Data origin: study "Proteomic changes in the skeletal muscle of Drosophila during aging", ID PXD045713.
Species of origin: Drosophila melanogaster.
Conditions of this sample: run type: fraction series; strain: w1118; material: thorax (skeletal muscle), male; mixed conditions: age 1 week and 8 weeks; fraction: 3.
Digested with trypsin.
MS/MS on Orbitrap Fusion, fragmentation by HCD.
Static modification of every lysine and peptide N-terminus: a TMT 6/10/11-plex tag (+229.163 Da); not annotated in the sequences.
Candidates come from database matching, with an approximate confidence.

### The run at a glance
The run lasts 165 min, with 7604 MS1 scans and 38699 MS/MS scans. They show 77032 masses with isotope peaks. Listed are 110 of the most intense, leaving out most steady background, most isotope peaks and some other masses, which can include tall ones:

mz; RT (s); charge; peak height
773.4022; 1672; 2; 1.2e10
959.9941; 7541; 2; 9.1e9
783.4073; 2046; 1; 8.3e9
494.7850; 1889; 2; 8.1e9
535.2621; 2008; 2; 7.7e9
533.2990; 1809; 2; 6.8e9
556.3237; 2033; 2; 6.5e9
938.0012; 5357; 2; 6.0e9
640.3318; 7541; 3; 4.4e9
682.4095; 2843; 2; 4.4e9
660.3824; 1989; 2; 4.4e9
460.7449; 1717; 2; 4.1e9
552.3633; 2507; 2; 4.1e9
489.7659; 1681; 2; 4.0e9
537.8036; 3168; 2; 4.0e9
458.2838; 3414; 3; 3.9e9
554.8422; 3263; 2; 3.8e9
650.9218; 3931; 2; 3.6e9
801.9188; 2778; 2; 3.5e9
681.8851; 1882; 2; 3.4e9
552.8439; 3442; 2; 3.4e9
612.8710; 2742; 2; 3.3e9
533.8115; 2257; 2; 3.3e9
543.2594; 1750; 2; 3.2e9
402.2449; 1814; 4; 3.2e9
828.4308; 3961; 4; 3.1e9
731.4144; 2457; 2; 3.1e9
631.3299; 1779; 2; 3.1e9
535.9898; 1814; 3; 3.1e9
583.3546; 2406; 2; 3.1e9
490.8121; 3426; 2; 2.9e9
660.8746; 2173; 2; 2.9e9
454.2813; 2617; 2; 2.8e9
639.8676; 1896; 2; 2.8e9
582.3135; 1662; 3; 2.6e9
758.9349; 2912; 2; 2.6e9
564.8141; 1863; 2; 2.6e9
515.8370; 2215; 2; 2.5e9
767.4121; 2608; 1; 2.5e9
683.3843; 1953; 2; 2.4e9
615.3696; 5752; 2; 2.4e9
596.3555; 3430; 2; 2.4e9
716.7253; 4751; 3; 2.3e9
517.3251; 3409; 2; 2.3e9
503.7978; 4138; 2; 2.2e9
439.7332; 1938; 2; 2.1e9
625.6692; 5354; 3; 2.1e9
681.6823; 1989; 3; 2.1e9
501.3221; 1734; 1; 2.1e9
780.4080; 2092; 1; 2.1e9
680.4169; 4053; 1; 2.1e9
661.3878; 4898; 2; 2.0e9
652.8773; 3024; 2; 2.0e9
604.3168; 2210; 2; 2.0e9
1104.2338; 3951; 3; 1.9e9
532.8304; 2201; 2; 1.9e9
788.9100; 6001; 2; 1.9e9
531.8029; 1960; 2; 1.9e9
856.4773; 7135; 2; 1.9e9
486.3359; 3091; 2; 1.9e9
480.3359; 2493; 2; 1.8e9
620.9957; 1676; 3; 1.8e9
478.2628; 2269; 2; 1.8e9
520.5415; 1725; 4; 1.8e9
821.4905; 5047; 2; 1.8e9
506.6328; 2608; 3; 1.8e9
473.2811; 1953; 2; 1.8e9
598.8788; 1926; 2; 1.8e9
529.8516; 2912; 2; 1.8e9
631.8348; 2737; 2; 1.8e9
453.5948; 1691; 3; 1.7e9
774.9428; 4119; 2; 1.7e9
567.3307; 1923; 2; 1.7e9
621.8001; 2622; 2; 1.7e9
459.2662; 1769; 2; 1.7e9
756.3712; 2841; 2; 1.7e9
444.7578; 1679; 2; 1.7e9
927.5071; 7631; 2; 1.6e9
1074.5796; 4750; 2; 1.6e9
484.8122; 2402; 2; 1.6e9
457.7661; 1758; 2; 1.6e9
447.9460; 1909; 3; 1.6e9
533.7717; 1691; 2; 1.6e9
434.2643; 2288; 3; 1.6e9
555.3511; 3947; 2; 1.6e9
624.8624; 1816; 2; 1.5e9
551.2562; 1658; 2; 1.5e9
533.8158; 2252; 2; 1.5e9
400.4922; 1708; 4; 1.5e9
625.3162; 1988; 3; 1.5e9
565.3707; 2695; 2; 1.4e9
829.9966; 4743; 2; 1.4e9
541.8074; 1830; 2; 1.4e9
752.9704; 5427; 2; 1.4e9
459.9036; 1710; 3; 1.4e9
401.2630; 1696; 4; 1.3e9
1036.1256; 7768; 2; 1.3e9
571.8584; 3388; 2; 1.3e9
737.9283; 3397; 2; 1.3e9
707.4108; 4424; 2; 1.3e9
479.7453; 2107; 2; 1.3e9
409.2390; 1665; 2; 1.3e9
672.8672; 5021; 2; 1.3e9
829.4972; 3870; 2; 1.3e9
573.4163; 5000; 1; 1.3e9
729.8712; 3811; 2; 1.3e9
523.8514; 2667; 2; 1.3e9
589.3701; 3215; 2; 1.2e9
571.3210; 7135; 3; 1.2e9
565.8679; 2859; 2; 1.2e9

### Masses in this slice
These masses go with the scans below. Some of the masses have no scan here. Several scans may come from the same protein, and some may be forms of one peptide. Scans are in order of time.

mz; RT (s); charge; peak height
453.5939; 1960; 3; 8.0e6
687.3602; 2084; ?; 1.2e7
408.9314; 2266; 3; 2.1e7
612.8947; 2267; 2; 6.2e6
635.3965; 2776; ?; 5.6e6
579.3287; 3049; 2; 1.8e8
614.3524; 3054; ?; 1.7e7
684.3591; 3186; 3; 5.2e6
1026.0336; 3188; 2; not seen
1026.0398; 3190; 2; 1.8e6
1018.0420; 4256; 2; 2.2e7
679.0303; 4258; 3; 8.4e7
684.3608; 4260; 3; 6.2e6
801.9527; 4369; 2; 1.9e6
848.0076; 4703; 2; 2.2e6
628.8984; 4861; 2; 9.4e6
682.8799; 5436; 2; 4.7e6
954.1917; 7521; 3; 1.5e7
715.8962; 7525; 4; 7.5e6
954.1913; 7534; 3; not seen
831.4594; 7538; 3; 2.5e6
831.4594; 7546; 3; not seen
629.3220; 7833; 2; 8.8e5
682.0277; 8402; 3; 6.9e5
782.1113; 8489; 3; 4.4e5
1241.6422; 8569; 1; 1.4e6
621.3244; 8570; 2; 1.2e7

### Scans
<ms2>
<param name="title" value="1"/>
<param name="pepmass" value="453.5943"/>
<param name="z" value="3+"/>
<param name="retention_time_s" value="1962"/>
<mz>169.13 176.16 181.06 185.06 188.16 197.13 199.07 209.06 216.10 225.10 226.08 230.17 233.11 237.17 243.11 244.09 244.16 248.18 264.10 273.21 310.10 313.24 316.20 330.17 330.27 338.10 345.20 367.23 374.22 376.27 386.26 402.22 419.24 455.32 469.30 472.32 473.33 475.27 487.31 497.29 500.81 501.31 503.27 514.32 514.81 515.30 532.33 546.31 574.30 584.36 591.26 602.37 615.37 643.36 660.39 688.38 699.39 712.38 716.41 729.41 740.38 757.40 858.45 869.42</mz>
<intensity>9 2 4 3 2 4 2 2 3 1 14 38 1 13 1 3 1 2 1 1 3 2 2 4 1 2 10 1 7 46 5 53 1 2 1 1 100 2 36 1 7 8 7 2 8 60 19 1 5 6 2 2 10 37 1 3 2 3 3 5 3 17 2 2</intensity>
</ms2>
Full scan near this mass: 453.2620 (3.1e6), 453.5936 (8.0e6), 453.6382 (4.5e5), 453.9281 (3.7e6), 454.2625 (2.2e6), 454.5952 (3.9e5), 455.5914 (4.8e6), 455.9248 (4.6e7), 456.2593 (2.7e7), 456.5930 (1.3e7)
Explained peaks:
216.10: NE-28 internal
226.08: NE-18 internal
230.17: tag ion
237.17: y2^2
243.11: QN internal
244.09: NE internal
345.20: b1
374.22: a2
376.27: y1
402.22: b2
455.32: y2-18
473.33: y2
487.31: a3
497.29: b3-18
515.30: b3
584.36: y3-18
602.37: y3
615.37: a4
643.36: b4
699.39: y4-17
716.41: y4
729.41: a5
740.38: b5-17
757.40: b5
869.42: b6-17
Match: DGLQNEPK
How sure: 0.99
Source protein: hydroxymethylglutaryl-CoA lyase (Hmgcl, Q9VM58)

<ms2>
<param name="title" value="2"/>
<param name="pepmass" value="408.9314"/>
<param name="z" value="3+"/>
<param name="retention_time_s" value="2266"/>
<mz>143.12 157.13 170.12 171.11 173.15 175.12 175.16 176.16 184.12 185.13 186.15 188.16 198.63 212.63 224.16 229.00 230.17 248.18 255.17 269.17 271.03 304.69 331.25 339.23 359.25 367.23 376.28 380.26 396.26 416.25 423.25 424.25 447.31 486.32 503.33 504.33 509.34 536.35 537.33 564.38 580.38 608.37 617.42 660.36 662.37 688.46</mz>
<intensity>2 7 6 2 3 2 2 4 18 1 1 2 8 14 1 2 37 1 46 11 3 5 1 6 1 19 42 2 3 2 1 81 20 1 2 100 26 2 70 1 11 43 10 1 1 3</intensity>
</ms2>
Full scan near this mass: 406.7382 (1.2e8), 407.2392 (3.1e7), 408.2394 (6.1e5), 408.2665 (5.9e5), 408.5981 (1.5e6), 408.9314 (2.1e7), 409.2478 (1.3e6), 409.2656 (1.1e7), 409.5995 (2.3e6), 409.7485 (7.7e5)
Explained peaks:
143.12: GL-28 internal
157.13: LA-28 internal
171.11: GL internal
184.12: b1^2
185.13: LA internal
212.63: b2^2
224.16: y2^2
230.17: tag ion
269.17: b3^2
304.69: b4^2
339.23: a1
359.25: y1-17
367.23: b1
376.28: y1
396.26: a2
424.25: b2
447.31: y2
486.32: y3-18
504.33: y3
509.34: a3
537.33: b3
580.38: a4
608.37: b4
617.42: y4
688.46: y5
Match: HGLAIGAK
How sure: 0.99
Source protein: Unextended protein (uex, A0A0B7P9G0)

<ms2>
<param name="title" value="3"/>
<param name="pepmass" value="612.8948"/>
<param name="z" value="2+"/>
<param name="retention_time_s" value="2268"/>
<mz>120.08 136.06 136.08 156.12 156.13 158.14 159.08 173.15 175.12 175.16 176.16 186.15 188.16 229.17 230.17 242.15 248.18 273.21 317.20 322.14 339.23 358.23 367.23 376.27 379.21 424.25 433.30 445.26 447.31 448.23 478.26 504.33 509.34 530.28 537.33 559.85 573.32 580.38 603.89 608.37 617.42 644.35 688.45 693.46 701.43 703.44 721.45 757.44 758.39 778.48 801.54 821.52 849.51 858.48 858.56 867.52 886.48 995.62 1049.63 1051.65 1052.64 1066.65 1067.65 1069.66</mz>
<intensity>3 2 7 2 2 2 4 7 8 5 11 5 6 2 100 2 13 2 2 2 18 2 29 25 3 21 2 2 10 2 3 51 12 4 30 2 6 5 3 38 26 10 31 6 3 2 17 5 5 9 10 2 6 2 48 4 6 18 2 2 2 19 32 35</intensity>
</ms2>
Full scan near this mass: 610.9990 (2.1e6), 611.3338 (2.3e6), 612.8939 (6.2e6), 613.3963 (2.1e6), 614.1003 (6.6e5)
The same neutral mass as scan 2, in a different charge state and at about the same time. The peaks in common include scan 2's b2, b3, b4, y1, y2, y3, y4 and y5.
Explained peaks:
230.17: tag ion
242.15: GLA internal
339.23: a1
367.23: b1
376.27: y1
424.25: b2
447.31: y2
504.33: y3
509.34: a3
537.33: b3
580.38: a4
603.89: parent-18^2
608.37: b4
617.42: y4
688.45: y5
693.46: a5
703.44: b5-18
721.45: b5
778.48: b6
801.54: y6
821.52: a7
849.51: b7
858.56: y7
Match: HGLAIGAK
How sure: 0.99
Source protein: Unextended protein (uex, A0A0B7P9G0)

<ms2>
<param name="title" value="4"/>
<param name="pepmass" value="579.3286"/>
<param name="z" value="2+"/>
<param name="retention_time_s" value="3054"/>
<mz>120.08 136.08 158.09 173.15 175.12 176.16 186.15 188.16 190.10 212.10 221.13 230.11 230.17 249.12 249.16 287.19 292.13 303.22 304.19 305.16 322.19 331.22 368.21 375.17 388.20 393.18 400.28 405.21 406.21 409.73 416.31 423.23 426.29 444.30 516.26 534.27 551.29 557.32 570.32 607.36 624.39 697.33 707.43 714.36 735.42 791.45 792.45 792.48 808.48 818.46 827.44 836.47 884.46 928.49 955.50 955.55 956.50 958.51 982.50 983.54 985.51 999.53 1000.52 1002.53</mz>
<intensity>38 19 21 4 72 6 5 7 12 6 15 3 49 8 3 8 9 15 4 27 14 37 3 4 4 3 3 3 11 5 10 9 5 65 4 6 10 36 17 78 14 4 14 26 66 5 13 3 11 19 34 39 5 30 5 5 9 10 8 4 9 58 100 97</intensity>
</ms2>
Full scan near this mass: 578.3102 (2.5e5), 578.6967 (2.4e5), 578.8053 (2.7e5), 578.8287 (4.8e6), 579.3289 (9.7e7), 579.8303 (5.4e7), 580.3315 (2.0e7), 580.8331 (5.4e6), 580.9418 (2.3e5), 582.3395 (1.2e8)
Explained peaks:
120.08: imm. F
136.08: imm. Y
158.09: y1-17
175.12: y1
212.10: QT-18 internal
221.13: TF-28 internal
230.11: QT internal
230.17: tag ion
249.12: TF internal
292.13: YQ internal
303.22: a1
305.16: y2-17
322.19: y2
331.22: b1
375.17: YQT-18 internal
393.18: YQT internal
405.21: LYQ internal
406.21: y3-17
416.31: a2
423.23: y3
426.29: b2-18
444.30: b2
534.27: y4-17
551.29: y4
570.32: parent-18^2
607.36: b3
697.33: y5-17
707.43: a4
714.36: y5
735.42: b4
808.48: a5
818.46: b5-18
827.44: y6
836.47: b5
955.55: a6
983.54: b6
Match: TLYQTFR
How sure: 0.99
Source protein: Long-chain-fatty-acid--CoA ligase (ACSL1, Q9VVT8)

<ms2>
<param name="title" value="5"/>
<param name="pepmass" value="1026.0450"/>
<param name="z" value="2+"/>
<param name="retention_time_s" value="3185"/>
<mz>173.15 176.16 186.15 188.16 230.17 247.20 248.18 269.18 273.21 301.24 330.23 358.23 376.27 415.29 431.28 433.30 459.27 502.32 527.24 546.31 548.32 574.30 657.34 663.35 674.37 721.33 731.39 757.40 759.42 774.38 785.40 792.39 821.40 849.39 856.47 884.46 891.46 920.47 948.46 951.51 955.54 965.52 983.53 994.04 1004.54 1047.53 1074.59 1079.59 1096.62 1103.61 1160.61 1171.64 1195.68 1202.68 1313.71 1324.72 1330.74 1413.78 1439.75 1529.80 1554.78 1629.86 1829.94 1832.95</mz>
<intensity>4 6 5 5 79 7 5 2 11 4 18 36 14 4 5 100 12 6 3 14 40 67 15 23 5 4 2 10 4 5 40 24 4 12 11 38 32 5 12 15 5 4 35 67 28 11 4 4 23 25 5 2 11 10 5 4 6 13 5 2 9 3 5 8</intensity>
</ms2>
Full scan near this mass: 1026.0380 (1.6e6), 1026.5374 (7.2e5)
Explained peaks:
230.17: tag ion
330.23: a1
358.23: b1
376.27: y1
415.29: y2-18
431.28: a2
433.30: y2
459.27: b2
546.31: a3
548.32: y3
574.30: b3
657.34: b4-64
663.35: y4
721.33: b4
774.38: y5-18
785.40: b5-64
792.39: y5
821.40: a5
849.39: b5
884.46: b6-64
891.46: y6
920.47: a6
948.46: b6
983.53: b7-64
994.04: parent-64^2
1004.54: y7
1047.53: b7
1096.62: b8-64
1103.61: y8
1160.61: b8
1195.68: b9-64
1202.68: y9
1313.71: y10-17
1324.72: b10-64
1330.74: y10
1413.78: y11-64
1439.75: b11-64
1554.78: b12-64
1629.86: y13-64
Match: QTDM(+15.99)QVVIVEDDGK
How sure: 0.90
Source protein: Long-chain-fatty-acid--CoA ligase (ACSL1, Q9VVT8)

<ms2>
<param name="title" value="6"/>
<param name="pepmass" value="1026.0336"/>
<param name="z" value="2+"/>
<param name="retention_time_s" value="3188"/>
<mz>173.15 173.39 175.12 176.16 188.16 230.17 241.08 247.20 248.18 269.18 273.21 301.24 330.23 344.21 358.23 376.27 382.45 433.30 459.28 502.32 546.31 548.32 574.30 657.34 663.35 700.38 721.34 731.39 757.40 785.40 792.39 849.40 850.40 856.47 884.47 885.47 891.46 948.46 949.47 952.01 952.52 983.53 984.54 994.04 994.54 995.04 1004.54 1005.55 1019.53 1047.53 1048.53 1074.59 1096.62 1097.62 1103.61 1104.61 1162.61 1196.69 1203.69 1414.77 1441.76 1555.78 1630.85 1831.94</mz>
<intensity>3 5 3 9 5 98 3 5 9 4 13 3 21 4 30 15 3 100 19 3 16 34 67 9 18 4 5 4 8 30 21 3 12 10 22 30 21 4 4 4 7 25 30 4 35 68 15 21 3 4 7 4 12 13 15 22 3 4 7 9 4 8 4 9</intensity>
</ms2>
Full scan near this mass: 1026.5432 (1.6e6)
The same precursor as scan 5 and at about the same time. Recurring here: scan 5's y1, y2, y3, y4, y5, y6, y7 and y8.
Explained peaks:
230.17: tag ion
330.23: a1
358.23: b1
376.27: y1
433.30: y2
459.28: b2
546.31: a3
548.32: y3
574.30: b3
657.34: b4-64
663.35: y4
721.34: b4
785.40: b5-64
792.39: y5
849.40: b5
884.47: b6-64
891.46: y6
948.46: b6
983.53: b7-64
984.54: b7-64 M+1
994.04: parent-64^2
1004.54: y7
1019.53: a7
1047.53: b7
1096.62: b8-64
1097.62: b8-64 M+1
1103.61: y8
Match: QTDM(+15.99)QVVIVEDDGK
How sure: 0.90
Source protein: Long-chain-fatty-acid--CoA ligase (ACSL1, Q9VVT8)

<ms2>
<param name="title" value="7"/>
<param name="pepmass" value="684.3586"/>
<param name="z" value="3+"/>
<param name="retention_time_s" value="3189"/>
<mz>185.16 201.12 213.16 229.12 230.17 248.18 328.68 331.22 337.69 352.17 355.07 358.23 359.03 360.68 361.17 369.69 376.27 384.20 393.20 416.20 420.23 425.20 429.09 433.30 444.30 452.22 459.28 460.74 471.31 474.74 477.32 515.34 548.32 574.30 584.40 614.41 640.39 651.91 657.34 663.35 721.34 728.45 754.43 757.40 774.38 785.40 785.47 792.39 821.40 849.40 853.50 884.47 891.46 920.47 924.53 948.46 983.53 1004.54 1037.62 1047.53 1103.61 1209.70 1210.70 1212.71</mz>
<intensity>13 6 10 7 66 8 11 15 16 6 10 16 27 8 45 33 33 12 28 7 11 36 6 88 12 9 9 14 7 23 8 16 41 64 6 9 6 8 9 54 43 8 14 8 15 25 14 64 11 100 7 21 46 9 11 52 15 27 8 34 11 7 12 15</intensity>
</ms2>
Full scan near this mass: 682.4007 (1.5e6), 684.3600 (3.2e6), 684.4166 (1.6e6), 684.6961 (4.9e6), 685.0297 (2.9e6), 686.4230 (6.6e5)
Same neutral mass as scan 6, in a different charge state and at about the same time. Recurring here: that scan's y1, y2, y3, y4, y5, y6, y7 and y8.
Explained peaks:
185.16: VI-28 internal
201.12: VE-28 internal
213.16: VI internal
229.12: VE internal
230.17: tag ion
358.23: b1
376.27: y1
433.30: y2
459.28: b2
548.32: y3
574.30: b3
657.34: b4-64
663.35: y4
721.34: b4
774.38: y5-18
785.40: b5-64
792.39: y5
821.40: a5
849.40: b5
884.47: b6-64
891.46: y6
920.47: a6
948.46: b6
983.53: b7-64
1004.54: y7
1047.53: b7
1103.61: y8
Match: QTDM(+15.99)QVVIVEDDGK
How sure: 0.99
Source protein: Long-chain-fatty-acid--CoA ligase (ACSL1, Q9VVT8)

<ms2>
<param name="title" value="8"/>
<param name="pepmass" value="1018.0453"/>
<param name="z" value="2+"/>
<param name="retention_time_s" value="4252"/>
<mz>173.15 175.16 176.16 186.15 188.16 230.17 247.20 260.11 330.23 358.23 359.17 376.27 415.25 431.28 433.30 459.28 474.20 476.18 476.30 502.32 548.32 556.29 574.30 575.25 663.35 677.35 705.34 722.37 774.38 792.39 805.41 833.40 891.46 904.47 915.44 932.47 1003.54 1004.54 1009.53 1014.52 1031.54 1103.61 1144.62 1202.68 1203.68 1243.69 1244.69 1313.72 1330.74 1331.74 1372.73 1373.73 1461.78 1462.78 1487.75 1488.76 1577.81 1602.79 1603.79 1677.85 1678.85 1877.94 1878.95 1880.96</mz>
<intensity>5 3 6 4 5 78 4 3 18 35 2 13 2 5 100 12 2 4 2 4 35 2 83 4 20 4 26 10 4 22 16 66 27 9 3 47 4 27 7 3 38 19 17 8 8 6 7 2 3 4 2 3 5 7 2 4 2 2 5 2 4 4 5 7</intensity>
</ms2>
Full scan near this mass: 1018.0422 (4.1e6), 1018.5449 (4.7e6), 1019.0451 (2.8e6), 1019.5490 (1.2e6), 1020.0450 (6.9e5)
Compared with scan 6, the neutral mass is about 15.98 Da lighter. Shared peaks include that scan's y1, y2, y3, y4, y5, y6, y7 and y8. Moved by the same mass: scan 6's b5 to 833.40, b6 to 932.47, b7 to 1031.54.
Explained peaks:
230.17: tag ion
260.11: MQ internal
330.23: a1
358.23: b1
359.17: MQV internal
376.27: y1
431.28: a2
433.30: y2
459.28: b2
474.20: DMQV internal
476.18: TDMQ internal
548.32: y3
556.29: b3-18
574.30: b3
663.35: y4
677.35: a4
705.34: b4
774.38: y5-18
792.39: y5
805.41: a5
833.40: b5
891.46: y6
904.47: a6
915.44: b6-17
932.47: b6
1003.54: a7
1004.54: y7
1009.53: parent-17^2
1014.52: b7-17
1031.54: b7
1103.61: y8
1144.62: b8
1202.68: y9
1203.68: y9 M+1
1243.69: b9
1244.69: b9 M+1
1313.72: y10-17
1330.74: y10
1331.74: y10 M+1
1372.73: b10
1373.73: b10 M+1
1461.78: y11
1462.78: y11 M+1
1487.75: b11
1488.76: b11 M+1
1602.79: b12
1677.85: y13
1678.85: y13 M+1
Match: QTDMQVVIVEDDGK
How sure: 0.99
Source protein: Long-chain-fatty-acid--CoA ligase (ACSL1, Q9VVT8)

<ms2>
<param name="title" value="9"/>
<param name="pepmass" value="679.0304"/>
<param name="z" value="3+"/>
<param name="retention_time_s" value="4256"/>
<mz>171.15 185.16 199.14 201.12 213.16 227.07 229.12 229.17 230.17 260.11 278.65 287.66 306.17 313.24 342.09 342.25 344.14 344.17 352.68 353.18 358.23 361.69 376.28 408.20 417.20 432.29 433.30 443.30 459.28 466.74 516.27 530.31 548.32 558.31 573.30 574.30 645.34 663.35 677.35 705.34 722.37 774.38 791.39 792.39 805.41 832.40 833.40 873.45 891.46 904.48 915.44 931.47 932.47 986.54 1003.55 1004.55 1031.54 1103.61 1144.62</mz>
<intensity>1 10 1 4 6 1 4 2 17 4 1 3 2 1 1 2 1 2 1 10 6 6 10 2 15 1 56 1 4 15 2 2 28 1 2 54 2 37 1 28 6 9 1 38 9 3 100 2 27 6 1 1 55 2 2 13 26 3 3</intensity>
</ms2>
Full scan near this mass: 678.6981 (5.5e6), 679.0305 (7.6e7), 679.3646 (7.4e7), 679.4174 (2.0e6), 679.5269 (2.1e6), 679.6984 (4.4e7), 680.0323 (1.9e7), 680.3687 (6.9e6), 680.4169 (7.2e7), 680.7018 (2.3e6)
The same neutral mass as scan 8, in a different charge state and at about the same time. Shared peaks include that scan's y1, y2, y3, y4, y5, y6, y7 and y8.
Explained peaks:
171.15: VV-28 internal
185.16: VI-28 internal
199.14: VV internal
201.12: VE-28 internal
213.16: VI internal
229.12: VE internal
230.17: tag ion
260.11: MQ internal
344.14: VED internal
358.23: b1
376.28: y1
433.30: y2
459.28: b2
530.31: y3-18
548.32: y3
574.30: b3
645.34: y4-18
663.35: y4
677.35: a4
705.34: b4
774.38: y5-18
792.39: y5
805.41: a5
833.40: b5
873.45: y6-18
891.46: y6
904.48: a6
915.44: b6-17
932.47: b6
986.54: y7-18
1003.55: a7
1004.55: y7
1031.54: b7
1103.61: y8
1144.62: b8
Match: QTDMQVVIVEDDGK
How sure: 0.99
Source protein: Long-chain-fatty-acid--CoA ligase (ACSL1, Q9VVT8)

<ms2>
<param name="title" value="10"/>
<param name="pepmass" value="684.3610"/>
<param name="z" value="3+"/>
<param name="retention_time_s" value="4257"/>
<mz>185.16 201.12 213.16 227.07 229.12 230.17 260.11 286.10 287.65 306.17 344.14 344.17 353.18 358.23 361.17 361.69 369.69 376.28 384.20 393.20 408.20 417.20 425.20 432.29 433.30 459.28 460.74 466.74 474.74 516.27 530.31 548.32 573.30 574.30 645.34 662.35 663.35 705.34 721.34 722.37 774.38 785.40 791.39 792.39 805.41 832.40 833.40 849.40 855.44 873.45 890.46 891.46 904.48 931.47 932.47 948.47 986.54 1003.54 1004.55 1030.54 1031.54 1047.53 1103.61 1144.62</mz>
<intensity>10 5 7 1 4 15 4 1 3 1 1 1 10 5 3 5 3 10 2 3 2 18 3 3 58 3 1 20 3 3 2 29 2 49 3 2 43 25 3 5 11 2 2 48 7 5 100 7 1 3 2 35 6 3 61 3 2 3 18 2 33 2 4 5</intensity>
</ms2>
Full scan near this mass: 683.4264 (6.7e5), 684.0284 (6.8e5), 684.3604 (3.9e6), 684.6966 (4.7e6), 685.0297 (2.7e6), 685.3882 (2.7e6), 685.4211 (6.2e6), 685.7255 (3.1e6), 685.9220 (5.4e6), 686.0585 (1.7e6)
Same precursor as scan 7, but 18 min later. The peaks in common include scan 7's y1, y2, y3, y4, y5, y6, y7 and y8.
Explained peaks:
185.16: VI-28 internal
201.12: VE-28 internal
213.16: VI internal
229.12: VE internal
230.17: tag ion
344.14: VED internal
358.23: b1
376.28: y1
433.30: y2
459.28: b2
530.31: y3-18
548.32: y3
574.30: b3
645.34: y4-18
663.35: y4
721.34: b4
774.38: y5-18
785.40: b5-64
792.39: y5
849.40: b5
873.45: y6-18
891.46: y6
948.47: b6
986.54: y7-18
1004.55: y7
1047.53: b7
1103.61: y8
Match: QTDM(+15.99)QVVIVEDDGK
How sure: 0.99
Source protein: Long-chain-fatty-acid--CoA ligase (ACSL1, Q9VVT8)

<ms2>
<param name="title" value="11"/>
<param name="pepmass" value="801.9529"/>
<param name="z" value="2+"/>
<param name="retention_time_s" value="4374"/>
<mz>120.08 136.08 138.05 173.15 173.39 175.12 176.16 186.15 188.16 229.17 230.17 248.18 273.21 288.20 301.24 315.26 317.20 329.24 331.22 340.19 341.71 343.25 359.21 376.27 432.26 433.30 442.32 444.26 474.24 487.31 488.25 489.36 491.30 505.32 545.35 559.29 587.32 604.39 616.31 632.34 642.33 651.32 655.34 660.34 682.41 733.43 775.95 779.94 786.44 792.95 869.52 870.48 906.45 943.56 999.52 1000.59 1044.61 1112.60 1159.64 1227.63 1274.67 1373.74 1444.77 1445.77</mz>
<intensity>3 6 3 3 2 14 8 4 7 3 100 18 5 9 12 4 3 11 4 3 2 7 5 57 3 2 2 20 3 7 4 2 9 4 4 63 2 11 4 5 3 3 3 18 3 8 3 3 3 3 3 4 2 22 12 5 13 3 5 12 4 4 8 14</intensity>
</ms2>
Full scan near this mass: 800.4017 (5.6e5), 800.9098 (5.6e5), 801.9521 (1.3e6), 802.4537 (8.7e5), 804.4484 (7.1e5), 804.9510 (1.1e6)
Explained peaks:
230.17: tag ion
301.24: a1
329.24: b1
340.19: PLE internal
376.27: y1
444.26: b2
491.30: y2
559.29: b3
604.39: y3
632.34: a4
642.33: b4-18
660.34: b4
733.43: y4
792.95: parent-18^2
870.48: b6
943.56: y6
999.52: b7
1044.61: y7
1112.60: b8
1159.64: y8
1227.63: b9
1274.67: y9
Match: VDDTPLELDK
How sure: 0.99
Source protein: Transcriptional adapter 1-1 (Ada1-1, Q8IP99) (or a close relative)

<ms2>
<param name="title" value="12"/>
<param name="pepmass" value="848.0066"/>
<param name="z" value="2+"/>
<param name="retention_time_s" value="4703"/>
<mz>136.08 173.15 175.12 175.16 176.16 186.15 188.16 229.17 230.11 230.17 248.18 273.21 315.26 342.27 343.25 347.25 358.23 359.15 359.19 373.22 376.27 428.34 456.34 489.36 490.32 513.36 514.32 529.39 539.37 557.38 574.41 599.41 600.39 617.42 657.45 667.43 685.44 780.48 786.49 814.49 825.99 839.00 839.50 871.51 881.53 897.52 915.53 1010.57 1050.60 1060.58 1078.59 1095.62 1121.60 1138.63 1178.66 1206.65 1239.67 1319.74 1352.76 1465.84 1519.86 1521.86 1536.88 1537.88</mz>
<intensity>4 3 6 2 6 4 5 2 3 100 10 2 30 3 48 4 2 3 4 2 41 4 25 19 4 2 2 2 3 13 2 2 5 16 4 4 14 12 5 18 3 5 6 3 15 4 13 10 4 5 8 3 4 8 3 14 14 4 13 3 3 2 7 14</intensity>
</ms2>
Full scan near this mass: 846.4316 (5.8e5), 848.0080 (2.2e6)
Explained peaks:
136.08: imm. Y
230.11: TQ internal
230.17: tag ion
315.26: a1
343.25: b1
359.15: TQE internal
376.27: y1
428.34: a2
456.34: b2
489.36: y2
529.39: a3
539.37: b3-18
557.38: b3
599.41: y3-18
600.39: y3-17
617.42: y3
657.45: a4
667.43: b4-18
685.44: b4
780.48: y4
786.49: a5
814.49: b5
839.00: parent-18^2
839.50: parent-17^2
881.53: y5
897.52: b6-18
915.53: b6
1010.57: y6
1050.60: a7
1060.58: b7-18
1078.59: b7
1121.60: y7-17
1138.63: y7
1178.66: a8
1206.65: b8
1239.67: y8
1319.74: b9
1352.76: y9
Match: ILTQETYQLK
How sure: 0.99
Source protein: RB1-inducible coiled-coil protein 1 (CG1347-RB, B6IDM3)

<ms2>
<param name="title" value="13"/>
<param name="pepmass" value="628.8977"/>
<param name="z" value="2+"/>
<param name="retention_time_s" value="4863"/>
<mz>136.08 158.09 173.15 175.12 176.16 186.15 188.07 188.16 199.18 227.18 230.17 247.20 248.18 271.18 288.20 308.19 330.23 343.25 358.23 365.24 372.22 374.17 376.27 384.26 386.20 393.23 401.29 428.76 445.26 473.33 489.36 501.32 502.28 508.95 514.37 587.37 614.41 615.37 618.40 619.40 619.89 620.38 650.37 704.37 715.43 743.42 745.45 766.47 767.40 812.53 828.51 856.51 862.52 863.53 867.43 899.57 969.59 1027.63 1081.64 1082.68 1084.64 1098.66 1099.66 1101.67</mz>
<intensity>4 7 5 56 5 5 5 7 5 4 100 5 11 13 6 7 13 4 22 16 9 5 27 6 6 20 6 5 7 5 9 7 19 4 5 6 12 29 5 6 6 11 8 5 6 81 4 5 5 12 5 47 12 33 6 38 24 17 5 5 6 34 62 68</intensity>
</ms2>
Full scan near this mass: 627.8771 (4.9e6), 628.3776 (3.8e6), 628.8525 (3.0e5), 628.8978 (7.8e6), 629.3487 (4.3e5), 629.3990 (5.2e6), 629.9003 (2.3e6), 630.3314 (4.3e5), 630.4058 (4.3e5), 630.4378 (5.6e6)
Explained peaks:
158.09: y1-17
175.12: y1
199.18: IL-28 internal
227.18: IL internal
230.17: tag ion
271.18: y2-17
288.20: y2
330.23: a1
358.23: b1
384.26: y3-17
386.20: SGLQ internal
401.29: y3
445.26: b2
502.28: b3
514.37: y4
587.37: a4
615.37: b4
619.89: parent-18^2
620.38: parent-17^2
715.43: a5
743.42: b5
812.53: y7
828.51: a6
856.51: b6
899.57: y8
969.59: b7
1082.68: b8
Match: QSGLQILLR
How sure: 0.99
Source protein: S-adenosylmethionine mitochondrial carrier protein homolog (CG4743, Q9VBN7)

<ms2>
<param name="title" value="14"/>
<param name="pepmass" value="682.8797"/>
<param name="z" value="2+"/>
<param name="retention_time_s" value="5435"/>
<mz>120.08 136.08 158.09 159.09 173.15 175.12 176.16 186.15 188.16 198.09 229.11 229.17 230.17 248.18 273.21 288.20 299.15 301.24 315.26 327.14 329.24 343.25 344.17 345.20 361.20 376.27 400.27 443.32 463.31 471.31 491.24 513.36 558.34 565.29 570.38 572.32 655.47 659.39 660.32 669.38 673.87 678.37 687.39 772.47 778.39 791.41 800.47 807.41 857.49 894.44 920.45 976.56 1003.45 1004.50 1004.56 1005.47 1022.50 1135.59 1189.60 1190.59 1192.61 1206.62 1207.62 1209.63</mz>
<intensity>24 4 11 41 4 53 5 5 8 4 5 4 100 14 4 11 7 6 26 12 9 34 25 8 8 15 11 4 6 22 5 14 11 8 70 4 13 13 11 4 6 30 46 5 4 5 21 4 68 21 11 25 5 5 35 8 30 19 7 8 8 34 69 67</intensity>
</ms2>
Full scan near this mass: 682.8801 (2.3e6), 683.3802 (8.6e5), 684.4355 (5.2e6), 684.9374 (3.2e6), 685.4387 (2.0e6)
Explained peaks:
120.08: imm. F
158.09: y1-17
159.09: imm. W
175.12: y1
230.17: tag ion
315.26: a1
343.25: b1
344.17: y2-17
361.20: y2
443.32: a2
471.31: b2
491.24: y3-17
558.34: b3
565.29: y4
659.39: a4
669.38: b4-18
673.87: parent-18^2
678.37: y5
687.39: b4
772.47: a5
800.47: b5
807.41: y6
857.49: b6
894.44: y7
976.56: a7
1004.50: y8-18
1004.56: b7
1005.47: y8-17
1022.50: y8
Match: LQSELGFWR
How sure: 0.99
Source protein: S-adenosylmethionine mitochondrial carrier protein homolog (CG4743, Q9VBN7)

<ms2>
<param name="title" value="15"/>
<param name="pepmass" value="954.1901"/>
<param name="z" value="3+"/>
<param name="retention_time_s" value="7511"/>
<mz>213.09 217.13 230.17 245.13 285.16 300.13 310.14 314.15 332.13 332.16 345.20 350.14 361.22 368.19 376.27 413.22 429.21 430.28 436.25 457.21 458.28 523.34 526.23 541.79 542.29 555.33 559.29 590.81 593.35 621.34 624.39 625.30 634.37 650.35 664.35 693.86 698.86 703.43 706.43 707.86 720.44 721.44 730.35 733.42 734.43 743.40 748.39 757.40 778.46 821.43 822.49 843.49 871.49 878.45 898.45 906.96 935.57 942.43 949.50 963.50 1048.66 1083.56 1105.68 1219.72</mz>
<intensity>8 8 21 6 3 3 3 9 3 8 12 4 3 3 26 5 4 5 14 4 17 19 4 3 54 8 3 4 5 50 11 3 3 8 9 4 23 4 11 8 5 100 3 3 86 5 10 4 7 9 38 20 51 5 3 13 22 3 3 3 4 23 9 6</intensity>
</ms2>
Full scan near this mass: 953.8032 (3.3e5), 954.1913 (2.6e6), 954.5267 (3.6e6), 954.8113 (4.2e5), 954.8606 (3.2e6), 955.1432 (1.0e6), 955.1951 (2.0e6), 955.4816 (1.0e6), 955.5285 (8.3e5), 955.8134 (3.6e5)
Explained peaks:
213.09: PD internal
217.13: PF-28 internal
230.17: tag ion
245.13: PF internal
285.16: NGL internal
300.13: QNG internal
310.14: PDP internal
314.15: PFS-18 internal
332.16: PFS internal
345.20: b1
350.14: HPD internal
361.22: y4^2
376.27: y1
413.22: QNGL internal
430.28: a2
436.25: b5^2
457.21: PDPF internal
458.28: b2
523.34: y2
542.29: b7^2
559.29: PFSVQ internal
590.81: b8^2
593.35: a3
621.34: b3
624.39: y3
664.35: b9^2
698.86: b10-18^2
703.43: y4-18
706.43: a4
707.86: b10^2
721.44: y4
734.43: b4
748.39: b11-18^2
757.40: b11^2
821.43: b12^2
822.49: y5
843.49: a5
871.49: b5
878.45: b13^2
898.45: b14-17^2
906.96: b14^2
935.57: y6
963.50: b15^2
1048.66: y7
1083.56: b7
1105.68: y8
1219.72: y9
Match: DIYLHPDPFSVQNGLLTPTFK
How sure: 0.99
Source protein: Long-chain-fatty-acid--CoA ligase (ACSL1, Q9VVT8)

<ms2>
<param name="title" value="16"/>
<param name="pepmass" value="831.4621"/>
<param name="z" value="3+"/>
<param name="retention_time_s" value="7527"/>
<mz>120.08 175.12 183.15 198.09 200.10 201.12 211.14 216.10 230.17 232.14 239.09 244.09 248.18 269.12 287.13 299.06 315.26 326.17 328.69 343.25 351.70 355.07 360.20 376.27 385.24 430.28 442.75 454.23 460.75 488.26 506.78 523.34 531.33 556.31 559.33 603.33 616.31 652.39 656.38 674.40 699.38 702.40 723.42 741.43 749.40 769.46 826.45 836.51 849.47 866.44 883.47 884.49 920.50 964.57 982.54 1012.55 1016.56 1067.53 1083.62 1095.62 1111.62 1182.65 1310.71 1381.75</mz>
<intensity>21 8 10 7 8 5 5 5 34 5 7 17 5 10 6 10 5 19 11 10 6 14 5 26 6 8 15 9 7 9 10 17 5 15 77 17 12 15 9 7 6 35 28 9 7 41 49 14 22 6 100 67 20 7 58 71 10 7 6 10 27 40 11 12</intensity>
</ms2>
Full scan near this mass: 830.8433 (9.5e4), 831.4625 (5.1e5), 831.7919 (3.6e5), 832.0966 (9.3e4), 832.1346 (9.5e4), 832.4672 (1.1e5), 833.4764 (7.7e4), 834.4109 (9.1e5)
Explained peaks:
175.12: y1
183.15: PL-28 internal
198.09: QS-18 internal
200.10: AQ internal
201.12: SL internal
211.14: PL internal
216.10: QS internal
230.17: tag ion
232.14: y2
244.09: DQ internal
269.12: AQS-18 internal
287.13: AQS internal
315.26: a1
326.17: PLD internal
343.25: b1
360.20: y3
430.28: b2
454.23: PLDQ internal
488.26: y4
531.33: a3
559.33: b3
616.31: y5
656.38: b4
769.46: b5
826.45: y7
866.44: y8-17
883.47: y8
884.49: b6
982.54: y9
1012.55: b7
1083.62: a8
1095.62: y10
1111.62: b8
1182.65: b9
1310.71: b10
1381.75: y13
Match: LSEPLDQVAQSLVGPLQQQGR
How sure: 0.99
Source protein: Elongator complex protein 1 (Elp1, Q9VGK7)

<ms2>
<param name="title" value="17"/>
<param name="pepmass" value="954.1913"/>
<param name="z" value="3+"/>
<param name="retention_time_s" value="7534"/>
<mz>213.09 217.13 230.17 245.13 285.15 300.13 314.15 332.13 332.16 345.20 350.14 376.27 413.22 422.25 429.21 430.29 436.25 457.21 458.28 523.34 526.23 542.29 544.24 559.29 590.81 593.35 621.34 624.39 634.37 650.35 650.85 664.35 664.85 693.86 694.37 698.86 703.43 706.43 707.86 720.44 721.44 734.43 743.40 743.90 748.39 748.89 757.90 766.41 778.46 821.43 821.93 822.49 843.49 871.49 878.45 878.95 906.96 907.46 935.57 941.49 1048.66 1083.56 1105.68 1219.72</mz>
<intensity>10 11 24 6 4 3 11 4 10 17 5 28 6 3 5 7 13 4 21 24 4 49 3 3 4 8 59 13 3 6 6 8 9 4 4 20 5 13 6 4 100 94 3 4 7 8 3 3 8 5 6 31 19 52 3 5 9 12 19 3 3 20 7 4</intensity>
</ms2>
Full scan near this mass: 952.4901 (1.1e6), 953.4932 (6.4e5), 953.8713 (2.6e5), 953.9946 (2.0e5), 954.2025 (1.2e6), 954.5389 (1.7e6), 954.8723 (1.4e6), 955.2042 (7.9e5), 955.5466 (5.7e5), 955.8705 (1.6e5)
The same precursor as scan 15 and at about the same time. Shared peaks include that scan's y2, y3, y4, y5, y6, y7, y8 and y9.
Explained peaks:
213.09: PD internal
217.13: PF-28 internal
230.17: tag ion
245.13: PF internal
285.15: NGL internal
300.13: QNG internal
314.15: PFS-18 internal
332.16: PFS internal
345.20: b1
350.14: HPD internal
376.27: y1
413.22: QNGL internal
430.29: a2
436.25: b5^2
457.21: PDPF internal
458.28: b2
523.34: y2
542.29: b7^2
544.24: PDPFS internal
559.29: PFSVQ internal
590.81: b8^2
593.35: a3
621.34: b3
624.39: y3
664.35: b9^2
664.85: b9^2 M+1
698.86: b10-18^2
703.43: y4-18
706.43: a4
707.86: b10^2
721.44: y4
734.43: b4
748.39: b11-18^2
748.89: b11-18^2 M+1
821.43: b12^2
821.93: b12^2 M+1
822.49: y5
843.49: a5
871.49: b5
878.45: b13^2
878.95: b13^2 M+1
906.96: b14^2
907.46: b14^2 M+1
935.57: y6
1048.66: y7
1083.56: b7
1105.68: y8
1219.72: y9
Match: DIYLHPDPFSVQNGLLTPTFK
How sure: 0.99
Source protein: Long-chain-fatty-acid--CoA ligase (ACSL1, Q9VVT8)

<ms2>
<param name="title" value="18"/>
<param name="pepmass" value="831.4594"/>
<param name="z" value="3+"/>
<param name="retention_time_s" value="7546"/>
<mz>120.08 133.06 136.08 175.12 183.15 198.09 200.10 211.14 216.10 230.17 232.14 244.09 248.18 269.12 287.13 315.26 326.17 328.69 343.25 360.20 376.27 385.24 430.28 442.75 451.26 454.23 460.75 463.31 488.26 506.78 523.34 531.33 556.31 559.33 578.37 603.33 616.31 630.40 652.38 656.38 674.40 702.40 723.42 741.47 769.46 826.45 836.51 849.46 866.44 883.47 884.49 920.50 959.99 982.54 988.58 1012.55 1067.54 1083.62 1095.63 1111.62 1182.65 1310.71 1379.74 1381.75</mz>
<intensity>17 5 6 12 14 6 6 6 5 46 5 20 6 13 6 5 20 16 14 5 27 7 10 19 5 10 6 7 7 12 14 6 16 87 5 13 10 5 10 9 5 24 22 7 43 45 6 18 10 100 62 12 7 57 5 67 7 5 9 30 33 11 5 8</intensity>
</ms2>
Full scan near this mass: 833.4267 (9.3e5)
The same precursor as scan 16 and at about the same time. The peaks in common include scan 16's y3, y4, y5, y7, y8, y9, y10 and y13.
Explained peaks:
175.12: y1
183.15: PL-28 internal
198.09: QS-18 internal
200.10: AQ internal
211.14: PL internal
216.10: QS internal
230.17: tag ion
232.14: y2
244.09: DQ internal
269.12: AQS-18 internal
287.13: AQS internal
315.26: a1
326.17: PLD internal
343.25: b1
360.20: y3
430.28: b2
454.23: PLDQ internal
488.26: y4
531.33: a3
559.33: b3
616.31: y5
656.38: b4
741.47: a5
769.46: b5
826.45: y7
866.44: y8-17
883.47: y8
884.49: b6
982.54: y9
1012.55: b7
1083.62: a8
1095.63: y10
1111.62: b8
1182.65: b9
1310.71: b10
1379.74: b11-18
1381.75: y13
Match: LSEPLDQVAQSLVGPLQQQGR
How sure: 0.99
Source protein: Elongator complex protein 1 (Elp1, Q9VGK7)

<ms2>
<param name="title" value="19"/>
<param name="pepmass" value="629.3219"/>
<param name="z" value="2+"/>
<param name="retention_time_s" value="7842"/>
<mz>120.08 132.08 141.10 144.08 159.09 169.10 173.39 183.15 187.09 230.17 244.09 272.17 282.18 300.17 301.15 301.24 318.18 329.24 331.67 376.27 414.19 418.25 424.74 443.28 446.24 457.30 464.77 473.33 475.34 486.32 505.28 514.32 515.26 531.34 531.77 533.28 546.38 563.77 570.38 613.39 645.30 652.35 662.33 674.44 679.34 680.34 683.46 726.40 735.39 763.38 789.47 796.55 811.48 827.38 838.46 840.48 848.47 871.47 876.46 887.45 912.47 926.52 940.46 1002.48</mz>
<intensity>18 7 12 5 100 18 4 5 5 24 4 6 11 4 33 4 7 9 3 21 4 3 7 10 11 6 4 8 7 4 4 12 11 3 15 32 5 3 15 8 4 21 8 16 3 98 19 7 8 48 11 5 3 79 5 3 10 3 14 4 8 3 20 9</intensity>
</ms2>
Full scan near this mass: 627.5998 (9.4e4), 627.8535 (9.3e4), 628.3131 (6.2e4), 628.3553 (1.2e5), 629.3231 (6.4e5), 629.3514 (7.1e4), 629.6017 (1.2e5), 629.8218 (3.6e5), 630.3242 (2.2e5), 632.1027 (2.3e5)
Explained peaks:
120.08: imm. F
159.09: imm. W
230.17: tag ion
300.17: y2-18
318.18: y2
418.25: a2
446.24: b2
505.28: a3
515.26: b3-18
533.28: b3
652.35: a4
662.33: b4-18
680.34: b4
763.38: b5-64
827.38: b5
876.46: b6-64
912.47: a6
940.46: b6
Match: SESFM(+15.99)LWL
How sure: 0.98
Source protein: NADH-ubiquinone oxidoreductase chain 4 (mt:ND4, P18931)

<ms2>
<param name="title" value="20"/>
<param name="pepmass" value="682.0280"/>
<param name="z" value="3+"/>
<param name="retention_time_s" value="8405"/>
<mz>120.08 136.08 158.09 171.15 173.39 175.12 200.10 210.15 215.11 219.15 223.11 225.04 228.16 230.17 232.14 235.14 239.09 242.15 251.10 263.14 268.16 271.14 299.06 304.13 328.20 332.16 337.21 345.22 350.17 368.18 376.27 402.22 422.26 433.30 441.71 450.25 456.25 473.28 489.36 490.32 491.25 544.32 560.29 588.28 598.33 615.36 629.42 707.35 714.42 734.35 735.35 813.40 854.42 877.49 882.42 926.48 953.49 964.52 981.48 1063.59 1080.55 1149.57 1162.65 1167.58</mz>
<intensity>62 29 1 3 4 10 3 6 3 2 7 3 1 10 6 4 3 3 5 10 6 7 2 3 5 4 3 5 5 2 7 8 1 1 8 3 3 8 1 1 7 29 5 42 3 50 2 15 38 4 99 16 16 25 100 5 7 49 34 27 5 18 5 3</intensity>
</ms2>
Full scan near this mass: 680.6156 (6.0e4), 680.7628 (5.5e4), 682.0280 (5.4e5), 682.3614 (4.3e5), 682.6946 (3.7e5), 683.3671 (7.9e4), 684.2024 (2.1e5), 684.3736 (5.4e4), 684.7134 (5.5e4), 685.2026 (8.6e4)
Explained peaks:
120.08: imm. F
136.08: imm. Y
158.09: y1-17
175.12: y1
200.10: AQ internal
215.11: y2-17
223.11: SY-28 internal
230.17: tag ion
232.14: y2
235.14: YV-28 internal
242.15: QL internal
251.10: SY internal
263.14: YV internal
271.14: AAQ internal
328.20: y3-17
332.16: VSY-18 internal
345.22: y3
350.17: VSY internal
402.22: b2
456.25: y4-17
473.28: y4
544.32: y5
560.29: a4
588.28: b4
598.33: y6-17
615.36: y6
707.35: a5
714.42: y7
735.35: b5
854.42: a6
877.49: y8
882.42: b6
953.49: a7
964.52: y9
981.48: b7
1063.59: y10
1080.55: b8
1149.57: b9-18
1162.65: y11
1167.58: b9
Match: GDGEFFVVSYVAAQLGR
How sure: 0.99
Source protein: Elongator complex protein 1 (Elp1, Q9VGK7)

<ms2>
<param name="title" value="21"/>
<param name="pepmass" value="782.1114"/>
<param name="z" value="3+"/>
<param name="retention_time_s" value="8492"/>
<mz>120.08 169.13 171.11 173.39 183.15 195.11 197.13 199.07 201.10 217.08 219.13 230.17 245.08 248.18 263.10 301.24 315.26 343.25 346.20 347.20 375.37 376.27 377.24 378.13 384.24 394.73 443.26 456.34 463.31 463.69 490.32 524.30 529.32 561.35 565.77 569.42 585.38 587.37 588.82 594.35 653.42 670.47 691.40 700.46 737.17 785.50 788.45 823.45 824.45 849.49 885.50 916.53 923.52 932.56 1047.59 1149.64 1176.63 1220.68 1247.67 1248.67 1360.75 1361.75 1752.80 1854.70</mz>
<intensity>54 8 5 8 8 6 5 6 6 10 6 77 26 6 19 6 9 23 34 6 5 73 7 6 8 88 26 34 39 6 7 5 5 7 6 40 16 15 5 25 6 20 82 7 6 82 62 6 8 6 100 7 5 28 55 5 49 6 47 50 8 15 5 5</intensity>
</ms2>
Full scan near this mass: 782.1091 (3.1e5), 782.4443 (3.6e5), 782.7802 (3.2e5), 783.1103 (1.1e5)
Explained peaks:
120.08: imm. F
169.13: VP-28 internal
195.11: PP internal
197.13: VP internal
199.07: TD-18 internal
217.08: TD internal
230.17: tag ion
245.08: DE internal
263.10: DF internal
315.26: a1
343.25: b1
346.20: y4^2
376.27: y1
378.13: DFD internal
394.73: y5^2
443.26: y6^2
456.34: b2
463.31: y2
569.42: b3
594.35: y3
670.47: b4
691.40: y4
785.50: b5
788.45: y5
885.50: y6
932.56: b6
1047.59: b7
1176.63: b8
1247.67: b9
1248.67: b9 M+1
1360.75: b10
Match: LLLTDFDEAIVPPPMSK
How sure: 0.99
Source protein: Elongator complex protein 1 (Elp1, Q9VGK7)

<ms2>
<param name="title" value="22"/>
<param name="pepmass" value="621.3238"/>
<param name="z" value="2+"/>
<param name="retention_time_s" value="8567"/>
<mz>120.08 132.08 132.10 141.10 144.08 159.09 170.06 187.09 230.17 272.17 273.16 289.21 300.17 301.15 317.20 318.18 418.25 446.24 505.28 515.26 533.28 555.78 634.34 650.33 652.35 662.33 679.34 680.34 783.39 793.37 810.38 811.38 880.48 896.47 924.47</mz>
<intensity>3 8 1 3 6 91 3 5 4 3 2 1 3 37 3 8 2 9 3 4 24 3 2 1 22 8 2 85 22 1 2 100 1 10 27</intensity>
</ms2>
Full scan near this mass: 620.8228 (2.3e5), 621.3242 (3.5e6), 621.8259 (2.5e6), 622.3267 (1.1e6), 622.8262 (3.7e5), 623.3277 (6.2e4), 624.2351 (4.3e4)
Against scan 19, this peptide measures about 16.00 Da lighter. The peaks in common include scan 19's b2, b3, b4 and y2. Moved by the same mass: that scan's b5 to 811.38, b6 to 924.47.
Explained peaks:
120.08: imm. F
132.10: y1
159.09: imm. W
230.17: tag ion
289.21: a1
300.17: y2-18
317.20: b1
318.18: y2
418.25: a2
446.24: b2
505.28: a3
515.26: b3-18
533.28: b3
652.35: a4
662.33: b4-18
680.34: b4
783.39: a5
793.37: b5-18
811.38: b5
896.47: a6
924.47: b6
Match: SESFMLWL
How sure: 0.99
Source protein: NADH-ubiquinone oxidoreductase chain 4 (mt:ND4, P18931)

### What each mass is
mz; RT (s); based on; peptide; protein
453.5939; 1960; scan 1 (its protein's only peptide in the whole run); DGLQNEPK; Hmgcl (rests on one peptide)
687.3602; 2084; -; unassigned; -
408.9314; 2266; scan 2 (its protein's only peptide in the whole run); HGLAIGAK; uex (rests on one peptide)
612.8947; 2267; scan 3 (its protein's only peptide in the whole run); HGLAIGAK; uex (rests on one peptide)
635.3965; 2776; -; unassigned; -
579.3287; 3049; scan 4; TLYQTFR; ACSL1
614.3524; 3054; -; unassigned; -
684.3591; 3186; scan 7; QTDM(+15.99)QVVIVEDDGK; ACSL1
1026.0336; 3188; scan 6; QTDM(+15.99)QVVIVEDDGK; ACSL1
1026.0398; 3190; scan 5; QTDM(+15.99)QVVIVEDDGK; ACSL1
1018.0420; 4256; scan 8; QTDMQVVIVEDDGK; ACSL1
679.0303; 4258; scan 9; QTDMQVVIVEDDGK; ACSL1
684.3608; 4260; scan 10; QTDM(+15.99)QVVIVEDDGK; ACSL1
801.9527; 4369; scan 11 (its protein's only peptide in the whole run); VDDTPLELDK; Ada1-1 (or a close relative) (rests on one peptide)
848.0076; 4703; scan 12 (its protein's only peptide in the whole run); ILTQETYQLK; RB1-inducible coiled-coil protein 1 (B6IDM3) (rests on one peptide)
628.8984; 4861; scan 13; QSGLQILLR; CG4743
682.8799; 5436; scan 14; LQSELGFWR; CG4743
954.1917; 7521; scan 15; DIYLHPDPFSVQNGLLTPTFK; ACSL1
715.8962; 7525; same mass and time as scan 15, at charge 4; DIYLHPDPFSVQNGLLTPTFK; ACSL1
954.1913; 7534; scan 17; DIYLHPDPFSVQNGLLTPTFK; ACSL1
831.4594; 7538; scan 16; LSEPLDQVAQSLVGPLQQQGR; Elp1
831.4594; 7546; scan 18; LSEPLDQVAQSLVGPLQQQGR; Elp1
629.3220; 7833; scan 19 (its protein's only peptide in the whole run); SESFM(+15.99)LWL; mt:ND4 (rests on one peptide)
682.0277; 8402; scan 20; GDGEFFVVSYVAAQLGR; Elp1
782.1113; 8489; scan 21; LLLTDFDEAIVPPPMSK; Elp1
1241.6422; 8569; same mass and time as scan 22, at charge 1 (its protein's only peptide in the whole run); SESFMLWL; mt:ND4 (rests on one peptide)
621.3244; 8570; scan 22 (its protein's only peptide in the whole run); SESFMLWL; mt:ND4 (rests on one peptide)

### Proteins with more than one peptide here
- Scans 4, 5, 6, 7, 8, 9, 10, 15 and 17: 3 peptides of Long-chain-fatty-acid--CoA ligase (ACSL1, Q9VVT8). These scans cover residues 103-109, 203-216 and 662-682 of its 704 residues.
- Scans 13 and 14: 2 peptides of S-adenosylmethionine mitochondrial carrier protein homolog (CG4743, Q9VBN7). These scans cover residues 41-49 and 131-139 of its 283 residues.
- Scans 16, 18, 20 and 21: 3 peptides of Elongator complex protein 1 (Elp1, Q9VGK7). These scans cover residues 197-213, 379-395 and 967-987 of its 1252 residues.